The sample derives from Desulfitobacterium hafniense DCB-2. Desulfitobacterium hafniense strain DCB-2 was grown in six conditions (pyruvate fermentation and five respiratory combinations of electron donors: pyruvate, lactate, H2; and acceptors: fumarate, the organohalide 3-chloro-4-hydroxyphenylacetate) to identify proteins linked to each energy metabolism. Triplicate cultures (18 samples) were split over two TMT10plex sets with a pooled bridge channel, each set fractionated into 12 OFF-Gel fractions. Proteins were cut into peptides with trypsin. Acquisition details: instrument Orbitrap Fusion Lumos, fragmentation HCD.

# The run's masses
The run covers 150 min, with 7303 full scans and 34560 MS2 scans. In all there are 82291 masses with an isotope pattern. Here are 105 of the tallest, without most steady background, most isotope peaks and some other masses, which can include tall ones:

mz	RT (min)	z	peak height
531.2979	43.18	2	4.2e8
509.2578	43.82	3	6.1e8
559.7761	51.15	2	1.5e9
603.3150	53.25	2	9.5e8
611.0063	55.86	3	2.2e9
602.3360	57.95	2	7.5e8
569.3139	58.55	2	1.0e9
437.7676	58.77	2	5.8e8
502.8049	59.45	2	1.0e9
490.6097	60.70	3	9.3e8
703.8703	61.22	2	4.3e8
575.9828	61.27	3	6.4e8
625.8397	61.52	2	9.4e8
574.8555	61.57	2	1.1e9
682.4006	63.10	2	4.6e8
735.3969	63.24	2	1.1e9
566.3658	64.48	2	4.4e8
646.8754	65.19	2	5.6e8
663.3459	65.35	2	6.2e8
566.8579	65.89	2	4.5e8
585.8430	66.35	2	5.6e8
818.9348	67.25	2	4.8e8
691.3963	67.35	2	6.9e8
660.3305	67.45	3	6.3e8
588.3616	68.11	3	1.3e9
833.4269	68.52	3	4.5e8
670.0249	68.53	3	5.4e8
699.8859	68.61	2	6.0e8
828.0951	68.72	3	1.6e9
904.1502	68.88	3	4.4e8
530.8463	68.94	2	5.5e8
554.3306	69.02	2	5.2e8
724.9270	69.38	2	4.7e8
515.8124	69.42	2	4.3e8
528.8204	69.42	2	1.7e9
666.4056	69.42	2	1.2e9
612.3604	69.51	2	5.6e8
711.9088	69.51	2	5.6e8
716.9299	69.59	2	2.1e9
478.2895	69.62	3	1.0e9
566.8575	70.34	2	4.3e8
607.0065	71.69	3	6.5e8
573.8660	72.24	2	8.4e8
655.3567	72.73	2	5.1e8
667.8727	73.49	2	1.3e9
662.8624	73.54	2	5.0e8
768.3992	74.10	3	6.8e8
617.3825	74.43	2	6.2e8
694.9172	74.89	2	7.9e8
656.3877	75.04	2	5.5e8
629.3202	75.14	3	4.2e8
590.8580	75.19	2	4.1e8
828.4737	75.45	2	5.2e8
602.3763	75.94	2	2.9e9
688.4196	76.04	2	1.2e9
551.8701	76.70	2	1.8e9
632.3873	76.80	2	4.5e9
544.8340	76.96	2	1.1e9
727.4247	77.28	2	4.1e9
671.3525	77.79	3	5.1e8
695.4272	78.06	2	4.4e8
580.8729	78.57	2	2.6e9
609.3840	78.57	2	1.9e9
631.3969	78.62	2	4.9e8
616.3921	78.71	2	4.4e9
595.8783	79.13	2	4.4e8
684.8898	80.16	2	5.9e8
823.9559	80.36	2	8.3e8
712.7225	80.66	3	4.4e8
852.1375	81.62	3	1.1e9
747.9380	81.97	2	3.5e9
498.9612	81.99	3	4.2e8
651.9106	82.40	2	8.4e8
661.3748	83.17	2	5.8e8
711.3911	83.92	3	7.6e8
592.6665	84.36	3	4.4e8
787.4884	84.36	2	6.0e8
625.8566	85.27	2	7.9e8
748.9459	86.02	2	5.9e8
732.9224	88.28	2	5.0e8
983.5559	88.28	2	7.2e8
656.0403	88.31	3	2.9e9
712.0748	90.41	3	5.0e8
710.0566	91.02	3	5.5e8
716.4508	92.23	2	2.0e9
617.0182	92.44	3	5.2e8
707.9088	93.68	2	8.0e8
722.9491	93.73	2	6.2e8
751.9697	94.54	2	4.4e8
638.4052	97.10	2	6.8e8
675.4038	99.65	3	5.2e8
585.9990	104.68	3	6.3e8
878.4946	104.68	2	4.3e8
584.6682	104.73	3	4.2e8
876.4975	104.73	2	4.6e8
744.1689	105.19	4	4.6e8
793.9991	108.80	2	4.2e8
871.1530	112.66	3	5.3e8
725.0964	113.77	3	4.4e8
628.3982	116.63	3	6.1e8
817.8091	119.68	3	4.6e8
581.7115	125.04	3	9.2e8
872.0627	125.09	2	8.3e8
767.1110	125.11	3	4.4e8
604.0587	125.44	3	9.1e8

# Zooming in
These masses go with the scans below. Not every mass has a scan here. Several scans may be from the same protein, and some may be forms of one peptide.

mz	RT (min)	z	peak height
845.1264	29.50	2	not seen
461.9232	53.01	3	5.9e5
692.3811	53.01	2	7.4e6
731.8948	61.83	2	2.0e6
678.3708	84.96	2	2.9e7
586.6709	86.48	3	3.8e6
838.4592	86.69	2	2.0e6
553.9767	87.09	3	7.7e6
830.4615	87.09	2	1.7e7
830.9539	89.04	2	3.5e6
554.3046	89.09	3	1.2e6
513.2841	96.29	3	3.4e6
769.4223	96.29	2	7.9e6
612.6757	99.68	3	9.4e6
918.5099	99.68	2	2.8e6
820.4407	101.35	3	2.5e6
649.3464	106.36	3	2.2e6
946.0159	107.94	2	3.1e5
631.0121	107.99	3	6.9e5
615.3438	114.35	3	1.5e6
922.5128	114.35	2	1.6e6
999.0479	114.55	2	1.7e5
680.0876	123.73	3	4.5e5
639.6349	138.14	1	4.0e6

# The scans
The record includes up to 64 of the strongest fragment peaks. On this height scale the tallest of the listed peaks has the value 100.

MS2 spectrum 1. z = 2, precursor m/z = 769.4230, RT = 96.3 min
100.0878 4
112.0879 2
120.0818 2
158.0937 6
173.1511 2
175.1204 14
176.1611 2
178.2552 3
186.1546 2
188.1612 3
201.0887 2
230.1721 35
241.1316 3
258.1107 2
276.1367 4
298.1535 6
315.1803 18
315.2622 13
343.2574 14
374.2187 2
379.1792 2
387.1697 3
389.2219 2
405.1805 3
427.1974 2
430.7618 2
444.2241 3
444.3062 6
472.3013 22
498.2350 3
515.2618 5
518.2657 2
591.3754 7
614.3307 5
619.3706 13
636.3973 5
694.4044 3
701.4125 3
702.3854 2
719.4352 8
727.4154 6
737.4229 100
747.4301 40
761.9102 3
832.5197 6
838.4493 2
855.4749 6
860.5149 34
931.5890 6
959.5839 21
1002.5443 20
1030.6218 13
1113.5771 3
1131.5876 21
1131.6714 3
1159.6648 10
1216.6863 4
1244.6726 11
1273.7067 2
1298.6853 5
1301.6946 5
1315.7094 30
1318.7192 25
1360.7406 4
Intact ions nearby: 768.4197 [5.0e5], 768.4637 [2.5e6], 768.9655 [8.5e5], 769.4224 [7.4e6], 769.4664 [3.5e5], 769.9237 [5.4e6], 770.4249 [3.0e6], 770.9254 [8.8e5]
What it could be:
1) [+229.1629]-LEFQLVAEGM[+15.9949]R: 0.99
Labelled peaks: 175.12 y1 | 379.18 y3 | 343.26 b1 | 472.30 b2 | 619.37 b3 | 747.43 b4 | 860.51 b5 | 959.58 b6 | 1030.62 b7 | 1159.66 b8 | 1216.69 b9 | 158.09 y1-NH3 | 315.18 y3-CH4SO | 444.22 y4-CH4SO | 515.26 y5-CH4SO | 614.33 y6-CH4SO | 727.42 y7-CH4SO | 855.47 y8-CH4SO | 1002.54 y9-CH4SO | 1131.59 y10-CH4SO | 315.26 a1 | 444.31 a2 | 591.38 a3 | 719.44 a4 | 832.52 a5 | 931.59 a6 | 1131.67 a8 | 737.42 prec-CH4SO++ | 258.11 internal-AEG | 387.17 internal-EFQ-H2O | 389.22 internal-FQL | 405.18 internal-EFQ | 518.27 internal-EFQL | 112.09 immonium R-NH3 | 120.08 immonium F | 230.17 cleaved tag

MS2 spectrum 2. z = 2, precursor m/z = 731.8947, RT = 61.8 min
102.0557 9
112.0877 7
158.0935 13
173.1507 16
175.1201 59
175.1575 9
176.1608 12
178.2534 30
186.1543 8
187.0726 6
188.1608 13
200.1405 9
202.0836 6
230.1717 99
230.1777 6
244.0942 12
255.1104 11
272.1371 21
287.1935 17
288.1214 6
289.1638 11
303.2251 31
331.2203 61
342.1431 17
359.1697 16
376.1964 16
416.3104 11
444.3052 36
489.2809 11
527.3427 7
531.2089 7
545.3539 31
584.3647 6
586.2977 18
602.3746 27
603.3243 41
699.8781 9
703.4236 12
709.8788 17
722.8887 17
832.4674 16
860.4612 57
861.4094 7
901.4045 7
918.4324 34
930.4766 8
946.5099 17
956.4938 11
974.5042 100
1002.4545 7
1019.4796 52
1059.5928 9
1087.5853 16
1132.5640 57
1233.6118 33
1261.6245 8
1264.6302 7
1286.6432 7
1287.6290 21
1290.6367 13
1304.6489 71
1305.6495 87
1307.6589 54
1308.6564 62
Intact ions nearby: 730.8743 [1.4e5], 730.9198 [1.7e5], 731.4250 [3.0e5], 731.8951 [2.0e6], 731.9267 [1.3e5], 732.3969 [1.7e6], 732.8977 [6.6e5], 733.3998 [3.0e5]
What it could be:
1) [+229.1629]-TLTGEENISNR: 0.99
Labelled peaks: 175.12 y1 | 289.16 y2 | 376.20 y3 | 489.28 y4 | 603.32 y5 | 861.41 y7 | 918.43 y8 | 1019.48 y9 | 1132.56 y10 | 331.22 b1 | 444.31 b2 | 545.35 b3 | 602.37 b4 | 860.46 b6 | 974.50 b7 | 1087.59 b8 | 158.09 y1-NH3 | 272.14 y2-NH3 | 359.17 y3-NH3 | 586.30 y5-NH3 | 901.40 y8-NH3 | 1002.45 y9-NH3 | 527.34 b3-H2O | 584.36 b4-H2O | 956.49 b7-H2O | 303.23 a1 | 416.31 a2 | 832.47 a6 | 946.51 a7 | 1059.59 a8 | 722.89 prec-H2O++ | 187.07 internal-GE | 202.08 internal-SN | 244.09 internal-EN | 288.12 internal-TGE | 102.06 immonium E | 112.09 immonium R-NH3 | 230.17 cleaved tag

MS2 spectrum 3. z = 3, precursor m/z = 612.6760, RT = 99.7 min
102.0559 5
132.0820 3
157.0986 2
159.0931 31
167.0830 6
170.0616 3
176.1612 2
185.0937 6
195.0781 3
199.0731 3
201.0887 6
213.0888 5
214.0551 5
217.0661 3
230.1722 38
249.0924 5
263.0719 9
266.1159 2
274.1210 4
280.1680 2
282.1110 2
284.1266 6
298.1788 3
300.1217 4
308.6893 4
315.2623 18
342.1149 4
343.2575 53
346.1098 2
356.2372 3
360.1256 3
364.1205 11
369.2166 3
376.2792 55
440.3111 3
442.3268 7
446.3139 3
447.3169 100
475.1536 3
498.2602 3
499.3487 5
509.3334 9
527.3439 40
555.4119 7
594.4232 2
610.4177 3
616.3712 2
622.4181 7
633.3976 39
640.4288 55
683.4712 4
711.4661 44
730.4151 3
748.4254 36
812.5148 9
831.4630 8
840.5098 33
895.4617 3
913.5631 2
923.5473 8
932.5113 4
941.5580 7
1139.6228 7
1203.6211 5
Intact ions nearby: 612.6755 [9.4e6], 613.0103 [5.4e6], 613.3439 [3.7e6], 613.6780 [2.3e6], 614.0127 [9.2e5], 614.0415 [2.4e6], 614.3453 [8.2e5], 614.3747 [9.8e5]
What it could be:
1) [+229.1629]-LPSIAETM[+15.9949]DWAK[+229.1629]: 0.99
Labelled peaks: 376.28 y1 | 447.32 y2 | 633.40 y3 | 748.43 y4 | 895.46 y5 | 343.26 b1 | 440.31 b2 | 527.34 b3 | 640.43 b4 | 711.47 b5 | 840.51 b6 | 941.56 b7 | 1203.62 b9 | 616.37 y3-NH3 | 308.69 y3-NH3++ | 730.42 y4-H2O | 831.46 y5-CH4SO | 932.51 y6-CH4SO | 509.33 b3-H2O | 622.42 b4-H2O | 923.55 b7-H2O | 1139.62 b9-CH4SO | 315.26 a1 | 499.35 a3 | 683.47 a5 | 812.51 a6 | 913.56 a7 | 157.10 internal-PS-CO | 167.08 internal-PS-H2O | 185.09 internal-PS | 201.09 internal-AE | 249.09 internal-TM[+15.9949] | 263.07 internal-M[+15.9949]D | 280.17 internal-PSI-H2O | 298.18 internal-PSI | 346.11 internal-TM[+15.9949]D-H2O | 364.12 internal-TM[+15.9949]D | 369.22 internal-PSIA | 498.26 internal-PSIAE | 102.06 immonium E | 159.09 immonium W | 230.17 cleaved tag

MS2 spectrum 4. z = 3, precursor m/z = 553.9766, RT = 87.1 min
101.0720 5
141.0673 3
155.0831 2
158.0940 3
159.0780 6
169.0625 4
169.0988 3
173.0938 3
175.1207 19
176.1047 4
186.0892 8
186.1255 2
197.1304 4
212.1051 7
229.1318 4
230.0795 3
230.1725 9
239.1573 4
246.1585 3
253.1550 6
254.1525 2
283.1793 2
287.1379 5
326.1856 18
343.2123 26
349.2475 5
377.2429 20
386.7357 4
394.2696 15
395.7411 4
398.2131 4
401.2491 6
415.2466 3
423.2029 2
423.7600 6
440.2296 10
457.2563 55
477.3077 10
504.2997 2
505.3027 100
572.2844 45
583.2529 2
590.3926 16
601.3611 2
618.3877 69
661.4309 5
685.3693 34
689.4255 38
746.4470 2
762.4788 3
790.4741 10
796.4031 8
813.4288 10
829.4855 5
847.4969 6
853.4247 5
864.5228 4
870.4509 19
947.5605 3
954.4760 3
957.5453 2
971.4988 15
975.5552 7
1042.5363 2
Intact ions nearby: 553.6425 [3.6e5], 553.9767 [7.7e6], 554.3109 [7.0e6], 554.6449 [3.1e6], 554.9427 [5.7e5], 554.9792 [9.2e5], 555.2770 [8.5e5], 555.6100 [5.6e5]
What it could be:
1) [+229.1629]-FQLATGQLDNPAR: 0.99
Labelled peaks: 175.12 y1 | 246.16 y2 | 343.21 y3 | 457.26 y4 | 229.13 y4++ | 572.28 y5 | 685.37 y6 | 813.43 y7 | 870.45 y8 | 971.50 y9 | 1042.54 y10 | 377.24 b1 | 505.30 b2 | 618.39 b3 | 689.43 b4 | 790.47 b5 | 847.50 b6 | 975.56 b7 | 158.09 y1-NH3 | 326.19 y3-NH3 | 440.23 y4-NH3 | 796.40 y7-NH3 | 398.21 y7-H2O++ | 853.42 y8-NH3 | 954.48 y9-NH3 | 601.36 b3-NH3 | 829.49 b6-H2O | 957.55 b7-H2O | 349.25 a1 | 477.31 a2 | 590.39 a3 | 661.43 a4 | 762.48 a5 | 947.56 a7 | 141.07 internal-TG-H2O | 155.08 internal-AT-H2O | 159.08 internal-TG | 169.10 internal-PA | 173.09 internal-AT | 186.09 internal-GQ | 212.11 internal-NP | 230.08 internal-DN | 287.14 internal-TGQ | 101.07 immonium Q | 230.17 cleaved tag

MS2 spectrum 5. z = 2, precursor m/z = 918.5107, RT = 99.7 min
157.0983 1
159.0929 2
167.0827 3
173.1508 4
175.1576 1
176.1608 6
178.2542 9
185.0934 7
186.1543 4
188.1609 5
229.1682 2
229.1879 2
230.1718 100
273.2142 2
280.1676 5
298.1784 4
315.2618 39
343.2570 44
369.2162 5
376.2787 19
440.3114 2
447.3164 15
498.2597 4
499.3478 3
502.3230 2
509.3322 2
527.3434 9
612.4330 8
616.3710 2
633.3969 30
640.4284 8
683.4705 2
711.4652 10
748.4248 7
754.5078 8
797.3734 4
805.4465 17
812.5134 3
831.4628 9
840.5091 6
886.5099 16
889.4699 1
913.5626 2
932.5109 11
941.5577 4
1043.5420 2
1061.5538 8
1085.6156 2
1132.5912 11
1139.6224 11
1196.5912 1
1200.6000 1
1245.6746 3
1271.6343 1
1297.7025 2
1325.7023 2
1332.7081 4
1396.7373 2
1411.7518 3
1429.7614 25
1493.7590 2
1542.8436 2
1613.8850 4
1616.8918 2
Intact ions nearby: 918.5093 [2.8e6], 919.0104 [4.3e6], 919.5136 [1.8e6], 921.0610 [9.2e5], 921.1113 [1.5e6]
Same neutral mass as scan 3, at another charge and at about the same time. Shared peaks include that scan's b4, b5, b6, b7, y1, y2, y3 and y4.
What it could be:
1) [+229.1629]-LPSIAETM[+15.9949]DWAK[+229.1629]: 0.99
Labelled peaks: 376.28 y1 | 447.32 y2 | 633.40 y3 | 748.42 y4 | 1196.59 y8 | 1493.76 y11 | 343.26 b1 | 440.31 b2 | 527.34 b3 | 640.43 b4 | 711.47 b5 | 840.51 b6 | 941.56 b7 | 616.37 y3-NH3 | 831.46 y5-CH4SO | 932.51 y6-CH4SO | 1061.55 y7-CH4SO | 1132.59 y8-CH4SO | 1245.67 y9-CH4SO | 1332.71 y10-CH4SO | 1429.76 y11-CH4SO | 509.33 b3-H2O | 1139.62 b9-CH4SO | 1325.70 b10-CH4SO | 1396.74 b11-CH4SO | 315.26 a1 | 499.35 a3 | 612.43 a4 | 683.47 a5 | 812.51 a6 | 913.56 a7 | 886.51 prec-CH4SO++ | 280.17 internal-PSI-H2O | 298.18 internal-PSI | 369.22 internal-PSIA | 498.26 internal-PSIAE | 159.09 immonium W | 230.17 cleaved tag

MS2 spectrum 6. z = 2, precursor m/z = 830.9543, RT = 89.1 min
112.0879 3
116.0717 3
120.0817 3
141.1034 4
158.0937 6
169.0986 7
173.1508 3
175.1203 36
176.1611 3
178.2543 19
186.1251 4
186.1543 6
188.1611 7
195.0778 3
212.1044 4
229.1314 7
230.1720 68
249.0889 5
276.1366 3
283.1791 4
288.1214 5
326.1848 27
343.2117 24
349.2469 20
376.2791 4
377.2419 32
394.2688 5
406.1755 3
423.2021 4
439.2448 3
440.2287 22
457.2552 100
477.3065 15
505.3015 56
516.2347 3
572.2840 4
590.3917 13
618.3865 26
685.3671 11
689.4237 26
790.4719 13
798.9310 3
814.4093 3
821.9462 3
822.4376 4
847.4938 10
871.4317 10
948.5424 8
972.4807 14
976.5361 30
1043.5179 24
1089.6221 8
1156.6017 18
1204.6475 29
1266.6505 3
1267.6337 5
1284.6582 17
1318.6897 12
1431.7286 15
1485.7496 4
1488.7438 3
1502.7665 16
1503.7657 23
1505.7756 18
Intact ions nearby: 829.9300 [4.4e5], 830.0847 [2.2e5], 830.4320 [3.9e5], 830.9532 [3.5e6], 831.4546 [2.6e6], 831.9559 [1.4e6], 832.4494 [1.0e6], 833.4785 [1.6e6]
Relative to scan 4, the neutral mass is about 0.99 Da heavier. Recurring here: that scan's b4, b5, b6, y1, y3, y4, y5 and y6. Moved by the same mass: that scan's b7 to 976.54, y7 to 814.41, y8 to 871.43, y9 to 972.48, y10 to 1043.52.
What it could be:
1) [+229.1629]-FQLATGQ[+0.9840]LDNPAR: 0.99
Labelled peaks: 175.12 y1 | 343.21 y3 | 457.26 y4 | 572.28 y5 | 685.37 y6 | 814.41 y7 | 871.43 y8 | 972.48 y9 | 1043.52 y10 | 1156.60 y11 | 1284.66 y12 | 377.24 b1 | 505.30 b2 | 618.39 b3 | 689.42 b4 | 790.47 b5 | 847.49 b6 | 976.54 b7 | 1089.62 b8 | 1204.65 b9 | 1318.69 b10 | 158.09 y1-NH3 | 229.13 y2-NH3 | 326.18 y3-NH3 | 439.24 y4-H2O | 440.23 y4-NH3 | 1266.65 y12-H2O | 1267.63 y12-NH3 | 349.25 a1 | 477.31 a2 | 590.39 a3 | 948.54 a7 | 821.95 prec-H2O++ | 822.44 prec-NH3++ | 141.10 internal-PA-CO | 169.10 internal-PA | 212.10 internal-NP | 288.12 internal-TGQ[+0.9840] | 112.09 immonium R-NH3 | 120.08 immonium F | 230.17 cleaved tag

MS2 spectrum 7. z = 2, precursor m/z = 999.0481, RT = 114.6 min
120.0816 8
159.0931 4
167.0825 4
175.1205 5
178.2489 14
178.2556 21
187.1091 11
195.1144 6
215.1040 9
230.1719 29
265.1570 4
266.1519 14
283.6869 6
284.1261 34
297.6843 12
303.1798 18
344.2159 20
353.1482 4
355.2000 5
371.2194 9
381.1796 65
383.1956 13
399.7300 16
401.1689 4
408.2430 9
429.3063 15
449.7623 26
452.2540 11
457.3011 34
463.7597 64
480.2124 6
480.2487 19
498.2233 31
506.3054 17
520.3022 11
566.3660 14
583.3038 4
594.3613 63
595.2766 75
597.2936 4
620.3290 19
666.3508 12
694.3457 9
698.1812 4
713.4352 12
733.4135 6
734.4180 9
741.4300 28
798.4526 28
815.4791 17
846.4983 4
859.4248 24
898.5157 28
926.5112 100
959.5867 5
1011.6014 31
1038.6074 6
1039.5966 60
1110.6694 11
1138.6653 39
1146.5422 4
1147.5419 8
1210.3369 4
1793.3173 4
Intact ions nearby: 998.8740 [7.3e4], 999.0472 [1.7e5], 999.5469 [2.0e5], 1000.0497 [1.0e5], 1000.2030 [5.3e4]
What it could be: no peptide assigned

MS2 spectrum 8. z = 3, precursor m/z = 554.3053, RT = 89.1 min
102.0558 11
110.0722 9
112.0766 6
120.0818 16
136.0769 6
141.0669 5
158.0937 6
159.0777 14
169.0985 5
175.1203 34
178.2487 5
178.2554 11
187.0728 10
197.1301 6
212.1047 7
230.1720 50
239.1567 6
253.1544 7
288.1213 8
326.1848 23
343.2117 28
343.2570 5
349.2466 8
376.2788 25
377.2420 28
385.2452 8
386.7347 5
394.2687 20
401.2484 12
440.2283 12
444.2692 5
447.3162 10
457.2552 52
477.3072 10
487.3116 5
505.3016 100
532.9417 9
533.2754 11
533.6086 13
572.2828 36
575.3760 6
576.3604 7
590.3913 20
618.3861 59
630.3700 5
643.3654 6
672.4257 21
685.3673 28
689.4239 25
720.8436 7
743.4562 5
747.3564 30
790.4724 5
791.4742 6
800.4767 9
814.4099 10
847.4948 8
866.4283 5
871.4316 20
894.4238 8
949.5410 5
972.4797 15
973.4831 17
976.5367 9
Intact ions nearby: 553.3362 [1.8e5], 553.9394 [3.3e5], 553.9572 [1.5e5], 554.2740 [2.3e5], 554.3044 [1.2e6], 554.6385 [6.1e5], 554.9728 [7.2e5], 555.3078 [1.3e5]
Same neutral mass as scan 6, at another charge and at about the same time. Recurring here: scan 6's y1, y3, y4, y5, y6, y7, y8 and y9.
What it could be:
1) [+229.1629]-FQLATGQ[+0.9840]LDNPAR: 0.99
Labelled peaks: 175.12 y1 | 343.21 y3 | 457.26 y4 | 572.28 y5 | 685.37 y6 | 814.41 y7 | 871.43 y8 | 972.48 y9 | 377.24 b1 | 505.30 b2 | 618.39 b3 | 689.42 b4 | 790.47 b5 | 847.49 b6 | 976.54 b7 | 158.09 y1-NH3 | 326.18 y3-NH3 | 440.23 y4-NH3 | 349.25 a1 | 477.31 a2 | 590.39 a3 | 141.07 internal-TG-H2O | 159.08 internal-TG | 169.10 internal-PA | 187.07 internal-GQ[+0.9840] | 212.10 internal-NP | 288.12 internal-TGQ[+0.9840] | 120.08 immonium F | 230.17 cleaved tag | 973.48 y9 M+1

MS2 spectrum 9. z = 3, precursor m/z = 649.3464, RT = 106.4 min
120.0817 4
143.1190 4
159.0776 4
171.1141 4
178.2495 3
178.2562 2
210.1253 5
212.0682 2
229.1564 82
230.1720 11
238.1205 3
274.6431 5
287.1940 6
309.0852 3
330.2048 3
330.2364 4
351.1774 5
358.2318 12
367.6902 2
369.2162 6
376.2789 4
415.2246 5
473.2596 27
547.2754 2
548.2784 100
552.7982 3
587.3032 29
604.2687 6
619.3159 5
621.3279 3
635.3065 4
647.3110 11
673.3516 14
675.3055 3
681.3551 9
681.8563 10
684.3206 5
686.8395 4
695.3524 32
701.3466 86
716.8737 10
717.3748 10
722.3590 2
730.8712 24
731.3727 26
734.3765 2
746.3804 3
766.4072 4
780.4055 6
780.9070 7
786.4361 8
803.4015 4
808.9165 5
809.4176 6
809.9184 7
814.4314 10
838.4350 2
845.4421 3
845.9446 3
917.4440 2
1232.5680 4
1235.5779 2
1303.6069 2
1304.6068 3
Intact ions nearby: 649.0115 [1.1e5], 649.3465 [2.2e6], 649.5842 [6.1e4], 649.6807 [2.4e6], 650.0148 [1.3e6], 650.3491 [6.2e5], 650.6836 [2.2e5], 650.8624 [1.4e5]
What it could be: none found

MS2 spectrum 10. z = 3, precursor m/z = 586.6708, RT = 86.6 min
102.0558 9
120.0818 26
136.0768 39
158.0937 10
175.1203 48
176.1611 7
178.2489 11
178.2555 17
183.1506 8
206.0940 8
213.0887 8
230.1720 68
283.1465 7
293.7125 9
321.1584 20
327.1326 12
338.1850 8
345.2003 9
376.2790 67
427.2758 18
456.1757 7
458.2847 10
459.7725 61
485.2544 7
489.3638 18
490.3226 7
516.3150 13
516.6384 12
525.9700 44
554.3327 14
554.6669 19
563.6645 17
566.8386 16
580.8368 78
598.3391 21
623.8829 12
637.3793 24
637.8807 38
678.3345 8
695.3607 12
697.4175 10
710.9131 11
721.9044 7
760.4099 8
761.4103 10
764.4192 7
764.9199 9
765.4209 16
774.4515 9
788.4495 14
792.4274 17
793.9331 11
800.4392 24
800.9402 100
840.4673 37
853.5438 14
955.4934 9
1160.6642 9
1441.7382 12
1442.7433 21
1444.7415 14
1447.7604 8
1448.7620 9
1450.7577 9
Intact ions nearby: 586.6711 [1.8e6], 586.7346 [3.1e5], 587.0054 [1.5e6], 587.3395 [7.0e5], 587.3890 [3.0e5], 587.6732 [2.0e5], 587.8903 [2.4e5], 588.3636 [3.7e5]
What it could be:
1) [+229.1629]-SK[+229.1629]EDLELFYR: 0.99
Labelled peaks: 175.12 y1 | 338.19 y2 | 485.25 y3 | 598.34 y4 | 840.47 y6 | 955.49 y7 | 459.77 b4++ | 516.32 b5++ | 1160.66 b6 | 580.84 b6++ | 637.38 b7++ | 710.91 b8++ | 158.09 y1-NH3 | 321.16 y2-NH3 | 102.06 immonium E | 120.08 immonium F | 136.08 immonium Y | 230.17 cleaved tag

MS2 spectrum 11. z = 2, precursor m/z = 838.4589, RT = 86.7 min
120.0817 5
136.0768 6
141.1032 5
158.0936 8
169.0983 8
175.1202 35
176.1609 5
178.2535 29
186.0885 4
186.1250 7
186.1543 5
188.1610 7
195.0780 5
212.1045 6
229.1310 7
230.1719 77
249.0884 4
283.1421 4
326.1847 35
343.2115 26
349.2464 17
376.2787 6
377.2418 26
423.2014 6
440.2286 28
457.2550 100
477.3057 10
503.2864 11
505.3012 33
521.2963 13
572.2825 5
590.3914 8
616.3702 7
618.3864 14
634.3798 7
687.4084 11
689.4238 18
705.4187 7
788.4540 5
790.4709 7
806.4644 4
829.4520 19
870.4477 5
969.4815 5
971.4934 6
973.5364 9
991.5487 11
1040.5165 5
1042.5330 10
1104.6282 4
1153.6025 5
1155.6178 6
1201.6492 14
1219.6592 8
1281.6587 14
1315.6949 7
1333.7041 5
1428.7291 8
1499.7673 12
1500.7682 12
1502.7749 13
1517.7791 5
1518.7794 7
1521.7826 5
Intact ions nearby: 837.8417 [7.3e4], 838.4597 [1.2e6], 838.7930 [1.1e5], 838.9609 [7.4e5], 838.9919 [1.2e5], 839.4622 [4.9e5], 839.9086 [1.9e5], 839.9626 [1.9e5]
What it could be: no peptide assigned

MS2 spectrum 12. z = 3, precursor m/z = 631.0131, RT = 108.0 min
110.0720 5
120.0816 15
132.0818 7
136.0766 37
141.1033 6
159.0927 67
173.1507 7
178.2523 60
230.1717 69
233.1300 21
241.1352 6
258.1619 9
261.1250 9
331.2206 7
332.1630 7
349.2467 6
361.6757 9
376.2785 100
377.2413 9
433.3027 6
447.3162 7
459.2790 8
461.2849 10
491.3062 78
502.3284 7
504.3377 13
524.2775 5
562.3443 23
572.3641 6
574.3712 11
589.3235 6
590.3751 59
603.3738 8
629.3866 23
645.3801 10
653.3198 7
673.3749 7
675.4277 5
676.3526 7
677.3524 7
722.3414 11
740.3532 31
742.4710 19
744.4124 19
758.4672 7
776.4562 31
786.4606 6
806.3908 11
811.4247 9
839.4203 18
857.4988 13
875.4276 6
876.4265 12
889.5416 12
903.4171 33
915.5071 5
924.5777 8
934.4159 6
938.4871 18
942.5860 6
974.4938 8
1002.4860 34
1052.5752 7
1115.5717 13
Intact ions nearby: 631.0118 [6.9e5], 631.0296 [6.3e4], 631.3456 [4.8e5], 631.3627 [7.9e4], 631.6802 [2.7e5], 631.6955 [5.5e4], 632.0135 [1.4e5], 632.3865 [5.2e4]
What it could be:
1) [+229.1629]-FM[+15.9949]ESYVIWVDK[+229.1629]: 0.99
Labelled peaks: 376.28 y1 | 491.31 y2 | 590.38 y3 | 776.46 y4 | 889.54 y5 | 377.24 b1 | 524.28 b2 | 653.32 b3 | 740.35 b4 | 903.42 b5 | 1002.49 b6 | 1115.57 b7 | 572.36 y3-H2O | 589.32 b3-CH4SO | 676.35 b4-CH4SO | 722.34 b4-H2O | 839.42 b5-CH4SO | 938.49 b6-CH4SO | 349.25 a1 | 875.43 a5 | 974.49 a6 | 120.08 immonium F | 136.08 immonium Y | 159.09 immonium W | 230.17 cleaved tag

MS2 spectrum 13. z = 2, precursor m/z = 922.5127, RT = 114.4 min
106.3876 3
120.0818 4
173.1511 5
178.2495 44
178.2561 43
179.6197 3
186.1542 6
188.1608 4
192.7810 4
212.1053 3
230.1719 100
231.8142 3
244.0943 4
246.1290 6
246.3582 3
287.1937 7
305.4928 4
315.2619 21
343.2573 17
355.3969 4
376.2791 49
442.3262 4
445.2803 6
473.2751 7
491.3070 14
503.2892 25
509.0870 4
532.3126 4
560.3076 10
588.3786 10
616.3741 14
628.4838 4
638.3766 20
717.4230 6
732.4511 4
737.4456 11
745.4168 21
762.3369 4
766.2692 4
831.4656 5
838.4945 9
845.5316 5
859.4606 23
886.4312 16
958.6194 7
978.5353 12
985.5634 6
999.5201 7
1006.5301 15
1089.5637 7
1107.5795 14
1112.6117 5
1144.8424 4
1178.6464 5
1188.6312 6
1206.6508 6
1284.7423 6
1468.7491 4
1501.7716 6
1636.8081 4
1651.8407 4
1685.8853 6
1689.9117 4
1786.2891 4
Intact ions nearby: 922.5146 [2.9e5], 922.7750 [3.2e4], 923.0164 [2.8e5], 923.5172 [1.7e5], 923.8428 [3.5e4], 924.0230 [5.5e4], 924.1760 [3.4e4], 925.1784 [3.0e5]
What it could be:
1) [+229.1629]-IC[+57.0215]LENFTVFDK[+229.1629]: 0.99
Labelled peaks: 376.28 y1 | 491.31 y2 | 638.38 y3 | 737.45 y4 | 838.49 y5 | 985.56 y6 | 1501.77 y10 | 343.26 b1 | 503.29 b2 | 616.37 b3 | 745.42 b4 | 859.46 b5 | 1006.53 b6 | 1107.58 b7 | 1206.65 b8 | 1468.75 b10 | 1089.56 b7-H2O | 1188.63 b8-H2O | 315.26 a1 | 588.38 a3 | 717.42 a4 | 831.47 a5 | 978.54 a6 | 1178.65 a8 | 244.09 internal-EN | 120.08 immonium F | 230.17 cleaved tag
Probably co-isolated: [+229.1629]-GWSPNDLLENLK[+229.1629] (2+, m/z 922.53): 473.28 b2 | 560.31 b3 | 732.45 y4 | 845.53 y5 | 886.43 b6 | 958.62 y6 | 999.52 b7 | 1284.74 y9

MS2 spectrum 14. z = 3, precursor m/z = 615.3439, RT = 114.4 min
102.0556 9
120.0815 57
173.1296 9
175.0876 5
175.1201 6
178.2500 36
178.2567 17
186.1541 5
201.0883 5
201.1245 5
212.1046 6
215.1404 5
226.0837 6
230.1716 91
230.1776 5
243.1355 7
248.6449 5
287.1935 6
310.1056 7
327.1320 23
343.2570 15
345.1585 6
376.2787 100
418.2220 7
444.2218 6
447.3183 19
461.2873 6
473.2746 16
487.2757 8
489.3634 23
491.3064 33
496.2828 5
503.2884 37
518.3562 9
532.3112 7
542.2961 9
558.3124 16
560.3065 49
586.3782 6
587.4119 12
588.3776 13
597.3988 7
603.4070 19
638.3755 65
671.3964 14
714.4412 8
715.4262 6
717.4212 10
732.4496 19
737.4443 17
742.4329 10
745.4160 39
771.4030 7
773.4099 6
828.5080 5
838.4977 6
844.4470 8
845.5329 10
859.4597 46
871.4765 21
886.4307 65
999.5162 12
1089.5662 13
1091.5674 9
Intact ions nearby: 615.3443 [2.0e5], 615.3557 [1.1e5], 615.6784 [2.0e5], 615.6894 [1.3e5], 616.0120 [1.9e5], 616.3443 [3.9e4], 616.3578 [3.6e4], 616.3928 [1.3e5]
The same neutral mass as scan 13, at another charge and at about the same time. Shared peaks include that scan's b2, b4, b5, y1, y2, y3, y4 and y5.
What it could be:
1) [+229.1629]-IC[+57.0215]LENFTVFDK[+229.1629]: 0.99
Labelled peaks: 376.28 y1 | 491.31 y2 | 638.38 y3 | 737.44 y4 | 838.50 y5 | 343.26 b1 | 503.29 b2 | 745.42 b4 | 859.46 b5 | 1089.57 b7-H2O | 588.38 a3 | 717.42 a4 | 102.06 immonium E | 120.08 immonium F | 230.17 cleaved tag
Probably co-isolated: [+229.1629]-GWSPNDLLENLK[+229.1629] (3+, m/z 615.35): 473.27 b2 | 489.36 y2 | 560.31 b3 | 603.41 y3 | 732.45 y4 | 771.40 b5 | 845.53 y5 | 886.43 b6 | 999.52 b7

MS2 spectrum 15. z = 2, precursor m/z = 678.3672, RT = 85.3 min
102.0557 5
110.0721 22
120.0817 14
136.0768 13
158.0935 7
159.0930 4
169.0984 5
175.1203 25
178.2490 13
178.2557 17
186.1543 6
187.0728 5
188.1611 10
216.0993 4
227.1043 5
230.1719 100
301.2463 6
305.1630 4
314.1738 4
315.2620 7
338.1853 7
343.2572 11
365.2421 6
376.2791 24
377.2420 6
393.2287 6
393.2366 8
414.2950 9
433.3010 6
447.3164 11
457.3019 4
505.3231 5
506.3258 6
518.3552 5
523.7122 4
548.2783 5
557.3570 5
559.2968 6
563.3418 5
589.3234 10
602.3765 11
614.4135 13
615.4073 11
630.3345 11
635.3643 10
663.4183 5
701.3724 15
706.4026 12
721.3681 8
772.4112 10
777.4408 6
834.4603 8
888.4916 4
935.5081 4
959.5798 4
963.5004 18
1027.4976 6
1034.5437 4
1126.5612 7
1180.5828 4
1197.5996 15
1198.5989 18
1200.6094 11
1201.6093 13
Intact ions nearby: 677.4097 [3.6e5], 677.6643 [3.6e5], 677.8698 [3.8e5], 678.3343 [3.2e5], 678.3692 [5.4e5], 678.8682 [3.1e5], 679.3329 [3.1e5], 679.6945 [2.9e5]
What it could be:
1) [+229.1629]-YLEAAGEAFR: 0.99
Labelled peaks: 175.12 y1 | 393.23 y3 | 721.37 y7 | 393.24 b1 | 506.33 b2 | 635.36 b3 | 706.40 b4 | 777.44 b5 | 834.46 b6 | 963.50 b7 | 1034.54 b8 | 158.09 y1-NH3 | 305.16 y2-NH3 | 365.24 a1 | 935.51 a7 | 314.17 internal-LEA | 102.06 immonium E | 120.08 immonium F | 136.08 immonium Y | 230.17 cleaved tag

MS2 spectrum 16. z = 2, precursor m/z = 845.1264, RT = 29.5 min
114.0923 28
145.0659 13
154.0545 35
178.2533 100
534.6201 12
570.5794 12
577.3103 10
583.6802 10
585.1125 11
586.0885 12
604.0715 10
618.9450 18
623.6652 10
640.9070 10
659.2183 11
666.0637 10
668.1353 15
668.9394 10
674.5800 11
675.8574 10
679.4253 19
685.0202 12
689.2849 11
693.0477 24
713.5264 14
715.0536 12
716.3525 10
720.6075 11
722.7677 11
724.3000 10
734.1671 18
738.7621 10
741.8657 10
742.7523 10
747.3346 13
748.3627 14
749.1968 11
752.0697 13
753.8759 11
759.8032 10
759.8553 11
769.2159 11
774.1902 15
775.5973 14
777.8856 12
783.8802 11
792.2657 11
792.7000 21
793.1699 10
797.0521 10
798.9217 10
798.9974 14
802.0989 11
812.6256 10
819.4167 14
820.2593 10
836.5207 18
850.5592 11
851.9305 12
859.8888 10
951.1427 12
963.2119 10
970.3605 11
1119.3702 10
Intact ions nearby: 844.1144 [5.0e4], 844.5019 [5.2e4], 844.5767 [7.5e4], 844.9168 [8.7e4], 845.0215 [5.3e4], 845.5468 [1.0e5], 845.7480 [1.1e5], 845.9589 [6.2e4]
What it could be: no confident match

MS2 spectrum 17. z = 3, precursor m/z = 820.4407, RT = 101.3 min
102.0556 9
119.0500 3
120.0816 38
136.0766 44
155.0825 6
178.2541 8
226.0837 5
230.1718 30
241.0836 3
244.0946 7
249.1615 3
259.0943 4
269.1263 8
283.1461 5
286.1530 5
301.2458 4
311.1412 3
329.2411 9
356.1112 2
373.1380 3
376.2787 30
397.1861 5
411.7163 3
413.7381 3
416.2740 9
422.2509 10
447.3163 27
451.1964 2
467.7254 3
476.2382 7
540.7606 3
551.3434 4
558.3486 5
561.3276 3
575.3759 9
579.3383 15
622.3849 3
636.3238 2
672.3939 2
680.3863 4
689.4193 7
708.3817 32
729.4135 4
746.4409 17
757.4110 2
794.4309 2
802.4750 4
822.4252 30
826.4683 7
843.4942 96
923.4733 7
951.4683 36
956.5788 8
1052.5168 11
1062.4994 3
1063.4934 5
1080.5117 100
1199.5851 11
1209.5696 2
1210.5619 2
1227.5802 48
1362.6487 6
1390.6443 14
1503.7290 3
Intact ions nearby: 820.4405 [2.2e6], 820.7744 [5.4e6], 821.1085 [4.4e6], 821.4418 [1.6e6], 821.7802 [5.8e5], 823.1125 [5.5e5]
What it could be:
1) [+229.1629]-VSYENEEFYLLPGNQAK[+229.1629]: 0.99
Labelled peaks: 376.28 y1 | 447.32 y2 | 575.38 y3 | 689.42 y4 | 746.44 y5 | 843.49 y6 | 422.25 y6++ | 956.58 y7 | 329.24 b1 | 416.27 b2 | 579.34 b3 | 708.38 b4 | 822.43 b5 | 951.47 b6 | 1080.51 b7 | 1227.58 b8 | 1390.64 b9 | 1503.73 b10 | 558.35 y3-NH3 | 672.39 y4-NH3 | 729.41 y5-NH3 | 826.47 y6-NH3 | 413.74 y6-NH3++ | 561.33 b3-H2O | 1062.50 b7-H2O | 1063.49 b7-NH3 | 1209.57 b8-H2O | 1210.56 b8-NH3 | 301.25 a1 | 551.34 a3 | 680.39 a4 | 794.43 a5 | 923.47 a6 | 1052.52 a7 | 1199.59 a8 | 1362.65 a9 | 155.08 internal-PG | 226.08 internal-EN-H2O | 241.08 internal-EE-H2O | 244.09 internal-EN | 259.09 internal-EE | 269.13 internal-PGN | 283.15 internal-FY-CO | 311.14 internal-FY | 373.14 internal-ENE | 397.19 internal-PGNQ | 102.06 immonium E | 120.08 immonium F | 136.08 immonium Y | 230.17 cleaved tag

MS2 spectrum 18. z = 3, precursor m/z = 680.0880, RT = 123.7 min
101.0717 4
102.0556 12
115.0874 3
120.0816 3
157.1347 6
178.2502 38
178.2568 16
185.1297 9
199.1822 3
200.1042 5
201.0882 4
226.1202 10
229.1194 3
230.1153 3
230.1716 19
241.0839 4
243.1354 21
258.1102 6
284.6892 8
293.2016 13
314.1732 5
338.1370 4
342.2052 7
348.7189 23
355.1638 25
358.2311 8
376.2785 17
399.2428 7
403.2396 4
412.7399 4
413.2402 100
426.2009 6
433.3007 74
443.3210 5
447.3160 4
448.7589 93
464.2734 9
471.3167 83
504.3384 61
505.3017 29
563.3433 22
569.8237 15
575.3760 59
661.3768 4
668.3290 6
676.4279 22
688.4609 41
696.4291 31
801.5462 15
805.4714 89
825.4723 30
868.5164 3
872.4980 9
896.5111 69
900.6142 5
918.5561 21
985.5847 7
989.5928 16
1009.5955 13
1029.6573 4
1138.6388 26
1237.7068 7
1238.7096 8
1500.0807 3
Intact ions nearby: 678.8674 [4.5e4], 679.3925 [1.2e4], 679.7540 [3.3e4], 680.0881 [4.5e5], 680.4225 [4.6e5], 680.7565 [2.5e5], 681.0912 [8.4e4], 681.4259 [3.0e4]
What it could be:
1) [+229.1629]-GALPQEALEVIIAAGK[+229.1629]: 0.99
Labelled peaks: 376.28 y1 | 433.30 y2 | 504.34 y3 | 575.38 y4 | 688.46 y5 | 801.55 y6 | 900.61 y7 | 1029.66 y8 | 358.23 b2 | 471.32 b3 | 696.43 b5 | 825.47 b6 | 896.51 b7 | 1009.60 b8 | 1138.64 b9 | 1237.71 b10 | 443.32 a3 | 868.52 a7 | 157.13 internal-AL-CO | 185.13 internal-AL | 200.10 internal-AAG | 201.09 internal-EA | 226.12 internal-PQ | 229.12 internal-EV | 230.12 internal-QE-CO | 243.14 internal-LE | 258.11 internal-QE | 314.17 internal-EAL | 342.21 internal-LEV | 355.16 internal-PQE | 413.24 internal-ALEV | 426.20 internal-PQEA | 668.33 internal-PQEALE | 101.07 immonium Q | 102.06 immonium E | 230.17 cleaved tag | 1238.71 b10 M+1

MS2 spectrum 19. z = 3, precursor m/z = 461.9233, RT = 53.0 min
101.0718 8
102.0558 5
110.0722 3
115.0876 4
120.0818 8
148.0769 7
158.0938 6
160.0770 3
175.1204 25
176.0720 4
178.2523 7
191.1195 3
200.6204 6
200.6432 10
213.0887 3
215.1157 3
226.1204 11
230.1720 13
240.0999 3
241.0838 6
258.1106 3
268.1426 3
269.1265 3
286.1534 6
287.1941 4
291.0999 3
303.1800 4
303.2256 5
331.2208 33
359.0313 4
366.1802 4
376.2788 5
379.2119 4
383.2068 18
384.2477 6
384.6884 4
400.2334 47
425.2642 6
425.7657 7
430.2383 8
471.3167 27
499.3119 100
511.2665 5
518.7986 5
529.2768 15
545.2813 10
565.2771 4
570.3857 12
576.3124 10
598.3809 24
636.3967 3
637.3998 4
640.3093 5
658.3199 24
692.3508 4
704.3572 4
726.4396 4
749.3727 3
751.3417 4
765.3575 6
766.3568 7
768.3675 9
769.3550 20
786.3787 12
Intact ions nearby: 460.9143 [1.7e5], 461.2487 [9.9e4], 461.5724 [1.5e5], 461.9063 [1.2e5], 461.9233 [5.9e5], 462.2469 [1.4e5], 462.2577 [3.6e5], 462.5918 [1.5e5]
What it could be:
1) [+229.1629]-TPAVQEEPQR: 0.99
Labelled peaks: 175.12 y1 | 303.18 y2 | 400.23 y3 | 200.62 y3++ | 529.28 y4 | 658.32 y5 | 786.38 y6 | 331.22 b1 | 499.31 b3 | 598.38 b4 | 726.44 b5 | 158.09 y1-NH3 | 286.15 y2-NH3 | 383.21 y3-NH3 | 511.27 y4-H2O | 640.31 y5-H2O | 768.37 y6-H2O | 769.36 y6-NH3 | 384.69 y6-H2O++ | 303.23 a1 | 471.32 a3 | 570.39 a4 | 226.12 internal-PQ | 240.10 internal-QE-H2O | 258.11 internal-QE | 101.07 immonium Q | 102.06 immonium E | 230.17 cleaved tag

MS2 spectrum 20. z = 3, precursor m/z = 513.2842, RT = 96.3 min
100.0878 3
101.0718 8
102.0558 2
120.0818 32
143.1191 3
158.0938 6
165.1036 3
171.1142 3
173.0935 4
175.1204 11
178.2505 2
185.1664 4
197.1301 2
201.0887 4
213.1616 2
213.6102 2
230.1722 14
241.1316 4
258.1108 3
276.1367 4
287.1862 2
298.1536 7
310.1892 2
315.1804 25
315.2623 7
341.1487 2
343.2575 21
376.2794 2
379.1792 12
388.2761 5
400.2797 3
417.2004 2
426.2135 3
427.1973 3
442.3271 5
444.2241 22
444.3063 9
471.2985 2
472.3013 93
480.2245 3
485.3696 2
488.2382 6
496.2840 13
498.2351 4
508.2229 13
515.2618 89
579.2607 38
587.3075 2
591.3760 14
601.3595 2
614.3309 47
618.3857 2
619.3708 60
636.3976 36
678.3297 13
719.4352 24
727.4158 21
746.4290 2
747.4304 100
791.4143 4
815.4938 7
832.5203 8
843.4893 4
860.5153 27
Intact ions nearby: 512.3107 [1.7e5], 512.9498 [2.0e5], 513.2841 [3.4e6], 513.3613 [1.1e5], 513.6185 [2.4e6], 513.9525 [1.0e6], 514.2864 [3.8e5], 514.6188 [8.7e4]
The same neutral mass as scan 1, at another charge and at about the same time. Shared peaks include that scan's b1, b2, b3, b4, b5, y1 and y3.
What it could be:
1) [+229.1629]-LEFQLVAEGM[+15.9949]R: 0.99
Labelled peaks: 175.12 y1 | 379.18 y3 | 508.22 y4 | 579.26 y5 | 678.33 y6 | 791.41 y7 | 343.26 b1 | 472.30 b2 | 619.37 b3 | 747.43 b4 | 860.52 b5 | 158.09 y1-NH3 | 315.18 y3-CH4SO | 444.22 y4-CH4SO | 515.26 y5-CH4SO | 614.33 y6-CH4SO | 727.42 y7-CH4SO | 601.36 b3-H2O | 843.49 b5-NH3 | 315.26 a1 | 444.31 a2 | 591.38 a3 | 719.44 a4 | 832.52 a5 | 143.12 internal-VA-CO | 171.11 internal-VA | 173.09 internal-AE-CO | 185.17 internal-LV-CO | 201.09 internal-AE | 213.16 internal-LV | 258.11 internal-AEG | 276.14 internal-FQ | 101.07 immonium Q | 102.06 immonium E | 120.08 immonium F | 230.17 cleaved tag

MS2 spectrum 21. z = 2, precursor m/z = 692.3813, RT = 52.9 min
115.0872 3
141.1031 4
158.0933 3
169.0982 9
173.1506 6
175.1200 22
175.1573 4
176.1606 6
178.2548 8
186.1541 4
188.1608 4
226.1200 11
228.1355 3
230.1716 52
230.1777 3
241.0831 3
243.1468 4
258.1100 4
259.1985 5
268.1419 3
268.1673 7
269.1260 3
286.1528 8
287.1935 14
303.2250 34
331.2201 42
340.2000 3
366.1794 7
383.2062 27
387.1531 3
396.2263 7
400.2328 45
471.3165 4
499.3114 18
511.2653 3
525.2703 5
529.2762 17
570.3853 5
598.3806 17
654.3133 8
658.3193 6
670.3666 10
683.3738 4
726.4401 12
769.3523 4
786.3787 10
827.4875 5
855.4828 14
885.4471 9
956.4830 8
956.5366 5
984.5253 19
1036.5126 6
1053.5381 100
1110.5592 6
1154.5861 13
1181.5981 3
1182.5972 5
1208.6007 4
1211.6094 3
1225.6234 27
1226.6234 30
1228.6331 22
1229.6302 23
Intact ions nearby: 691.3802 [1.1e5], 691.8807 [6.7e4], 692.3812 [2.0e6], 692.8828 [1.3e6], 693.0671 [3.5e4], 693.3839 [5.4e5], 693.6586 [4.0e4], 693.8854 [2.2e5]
The same neutral mass as scan 19, in a different charge state and at about the same time. Shared peaks include scan 19's b3, b4, b5, y1, y3, y4, y5 and y6.
What it could be:
1) [+229.1629]-TPAVQEEPQR: 0.99
Labelled peaks: 175.12 y1 | 400.23 y3 | 529.28 y4 | 658.32 y5 | 786.38 y6 | 885.45 y7 | 956.48 y8 | 1053.54 y9 | 331.22 b1 | 499.31 b3 | 598.38 b4 | 726.44 b5 | 855.48 b6 | 984.53 b7 | 158.09 y1-NH3 | 286.15 y2-NH3 | 383.21 y3-NH3 | 511.27 y4-H2O | 769.35 y6-NH3 | 1036.51 y9-NH3 | 303.23 a1 | 471.32 a3 | 570.39 a4 | 827.49 a6 | 956.54 a7 | 683.37 prec-H2O++ | 141.10 internal-PA-CO | 169.10 internal-PA | 226.12 internal-PQ | 228.14 internal-VQ | 258.11 internal-QE | 268.17 internal-PAV | 387.15 internal-QEE | 396.23 internal-PAVQ | 525.27 internal-PAVQE | 654.31 internal-PAVQEE | 230.17 cleaved tag

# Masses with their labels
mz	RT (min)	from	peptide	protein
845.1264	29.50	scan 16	not assigned	-
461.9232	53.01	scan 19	[+229.1629]-TPAVQEEPQR	minC
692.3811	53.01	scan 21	[+229.1629]-TPAVQEEPQR	minC
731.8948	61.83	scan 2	[+229.1629]-TLTGEENISNR	Pyruvate phosphate dikinase PEP/pyruvate-binding (B8G2G2)
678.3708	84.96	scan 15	[+229.1629]-YLEAAGEAFR	Pyruvate phosphate dikinase PEP/pyruvate-binding (B8G2G2)
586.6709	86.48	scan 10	[+229.1629]-SK[+229.1629]EDLELFYR	ATPase associated with various cellular activities AAA_5 (B8FT75)
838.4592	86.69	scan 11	not assigned	-
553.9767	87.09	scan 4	[+229.1629]-FQLATGQLDNPAR	rpmC
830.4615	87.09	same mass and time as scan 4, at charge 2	[+229.1629]-FQLATGQLDNPAR	rpmC
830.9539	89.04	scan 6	[+229.1629]-FQLATGQ[+0.9840]LDNPAR	rpmC
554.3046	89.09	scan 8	[+229.1629]-FQLATGQ[+0.9840]LDNPAR	rpmC
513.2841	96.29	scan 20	[+229.1629]-LEFQLVAEGM[+15.9949]R	AAA ATPase (B8FVS7)
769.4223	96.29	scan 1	[+229.1629]-LEFQLVAEGM[+15.9949]R	AAA ATPase (B8FVS7)
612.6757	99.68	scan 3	[+229.1629]-LPSIAETM[+15.9949]DWAK[+229.1629]	ATPase associated with various cellular activities AAA_5 (B8FT75)
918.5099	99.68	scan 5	[+229.1629]-LPSIAETM[+15.9949]DWAK[+229.1629]	ATPase associated with various cellular activities AAA_5 (B8FT75)
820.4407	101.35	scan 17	[+229.1629]-VSYENEEFYLLPGNQAK[+229.1629]	AAA ATPase (B8FVS7)
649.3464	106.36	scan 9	not assigned	-
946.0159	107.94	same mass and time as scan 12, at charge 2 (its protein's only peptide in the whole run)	[+229.1629]-FM[+15.9949]ESYVIWVDK[+229.1629]	NADPH-dependent FMN reductase (B8FTA0) (rests on one peptide)
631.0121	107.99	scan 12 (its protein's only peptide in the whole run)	[+229.1629]-FM[+15.9949]ESYVIWVDK[+229.1629]	NADPH-dependent FMN reductase (B8FTA0) (rests on one peptide)
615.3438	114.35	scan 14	[+229.1629]-IC[+57.0215]LENFTVFDK[+229.1629]	AAA ATPase (B8FVS7)
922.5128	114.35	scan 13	[+229.1629]-IC[+57.0215]LENFTVFDK[+229.1629]	AAA ATPase (B8FVS7)
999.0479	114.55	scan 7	not assigned	-
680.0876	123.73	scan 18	[+229.1629]-GALPQEALEVIIAAGK[+229.1629]	Sigma54 specific transcriptional regulator, Fis family (B8FXK8)
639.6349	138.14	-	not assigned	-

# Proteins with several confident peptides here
- Scans 1, 13, 14, 17 and 20: 3 peptides of AAA ATPase (Dhaf_0648, B8FVS7). These scans cover residues 6-16 and 193-220 of its 340 residues.
- Scans 2 and 15: 2 peptides of Pyruvate phosphate dikinase PEP/pyruvate-binding (Dhaf_3294, B8G2G2). These scans cover residues 476-486 and 519-528 of its 837 residues.
- Scans 3, 5 and 10: 2 peptides of ATPase associated with various cellular activities AAA_5 (Dhaf_4082, B8FT75). These scans cover residues 235-246 and 271-280 of its 294 residues.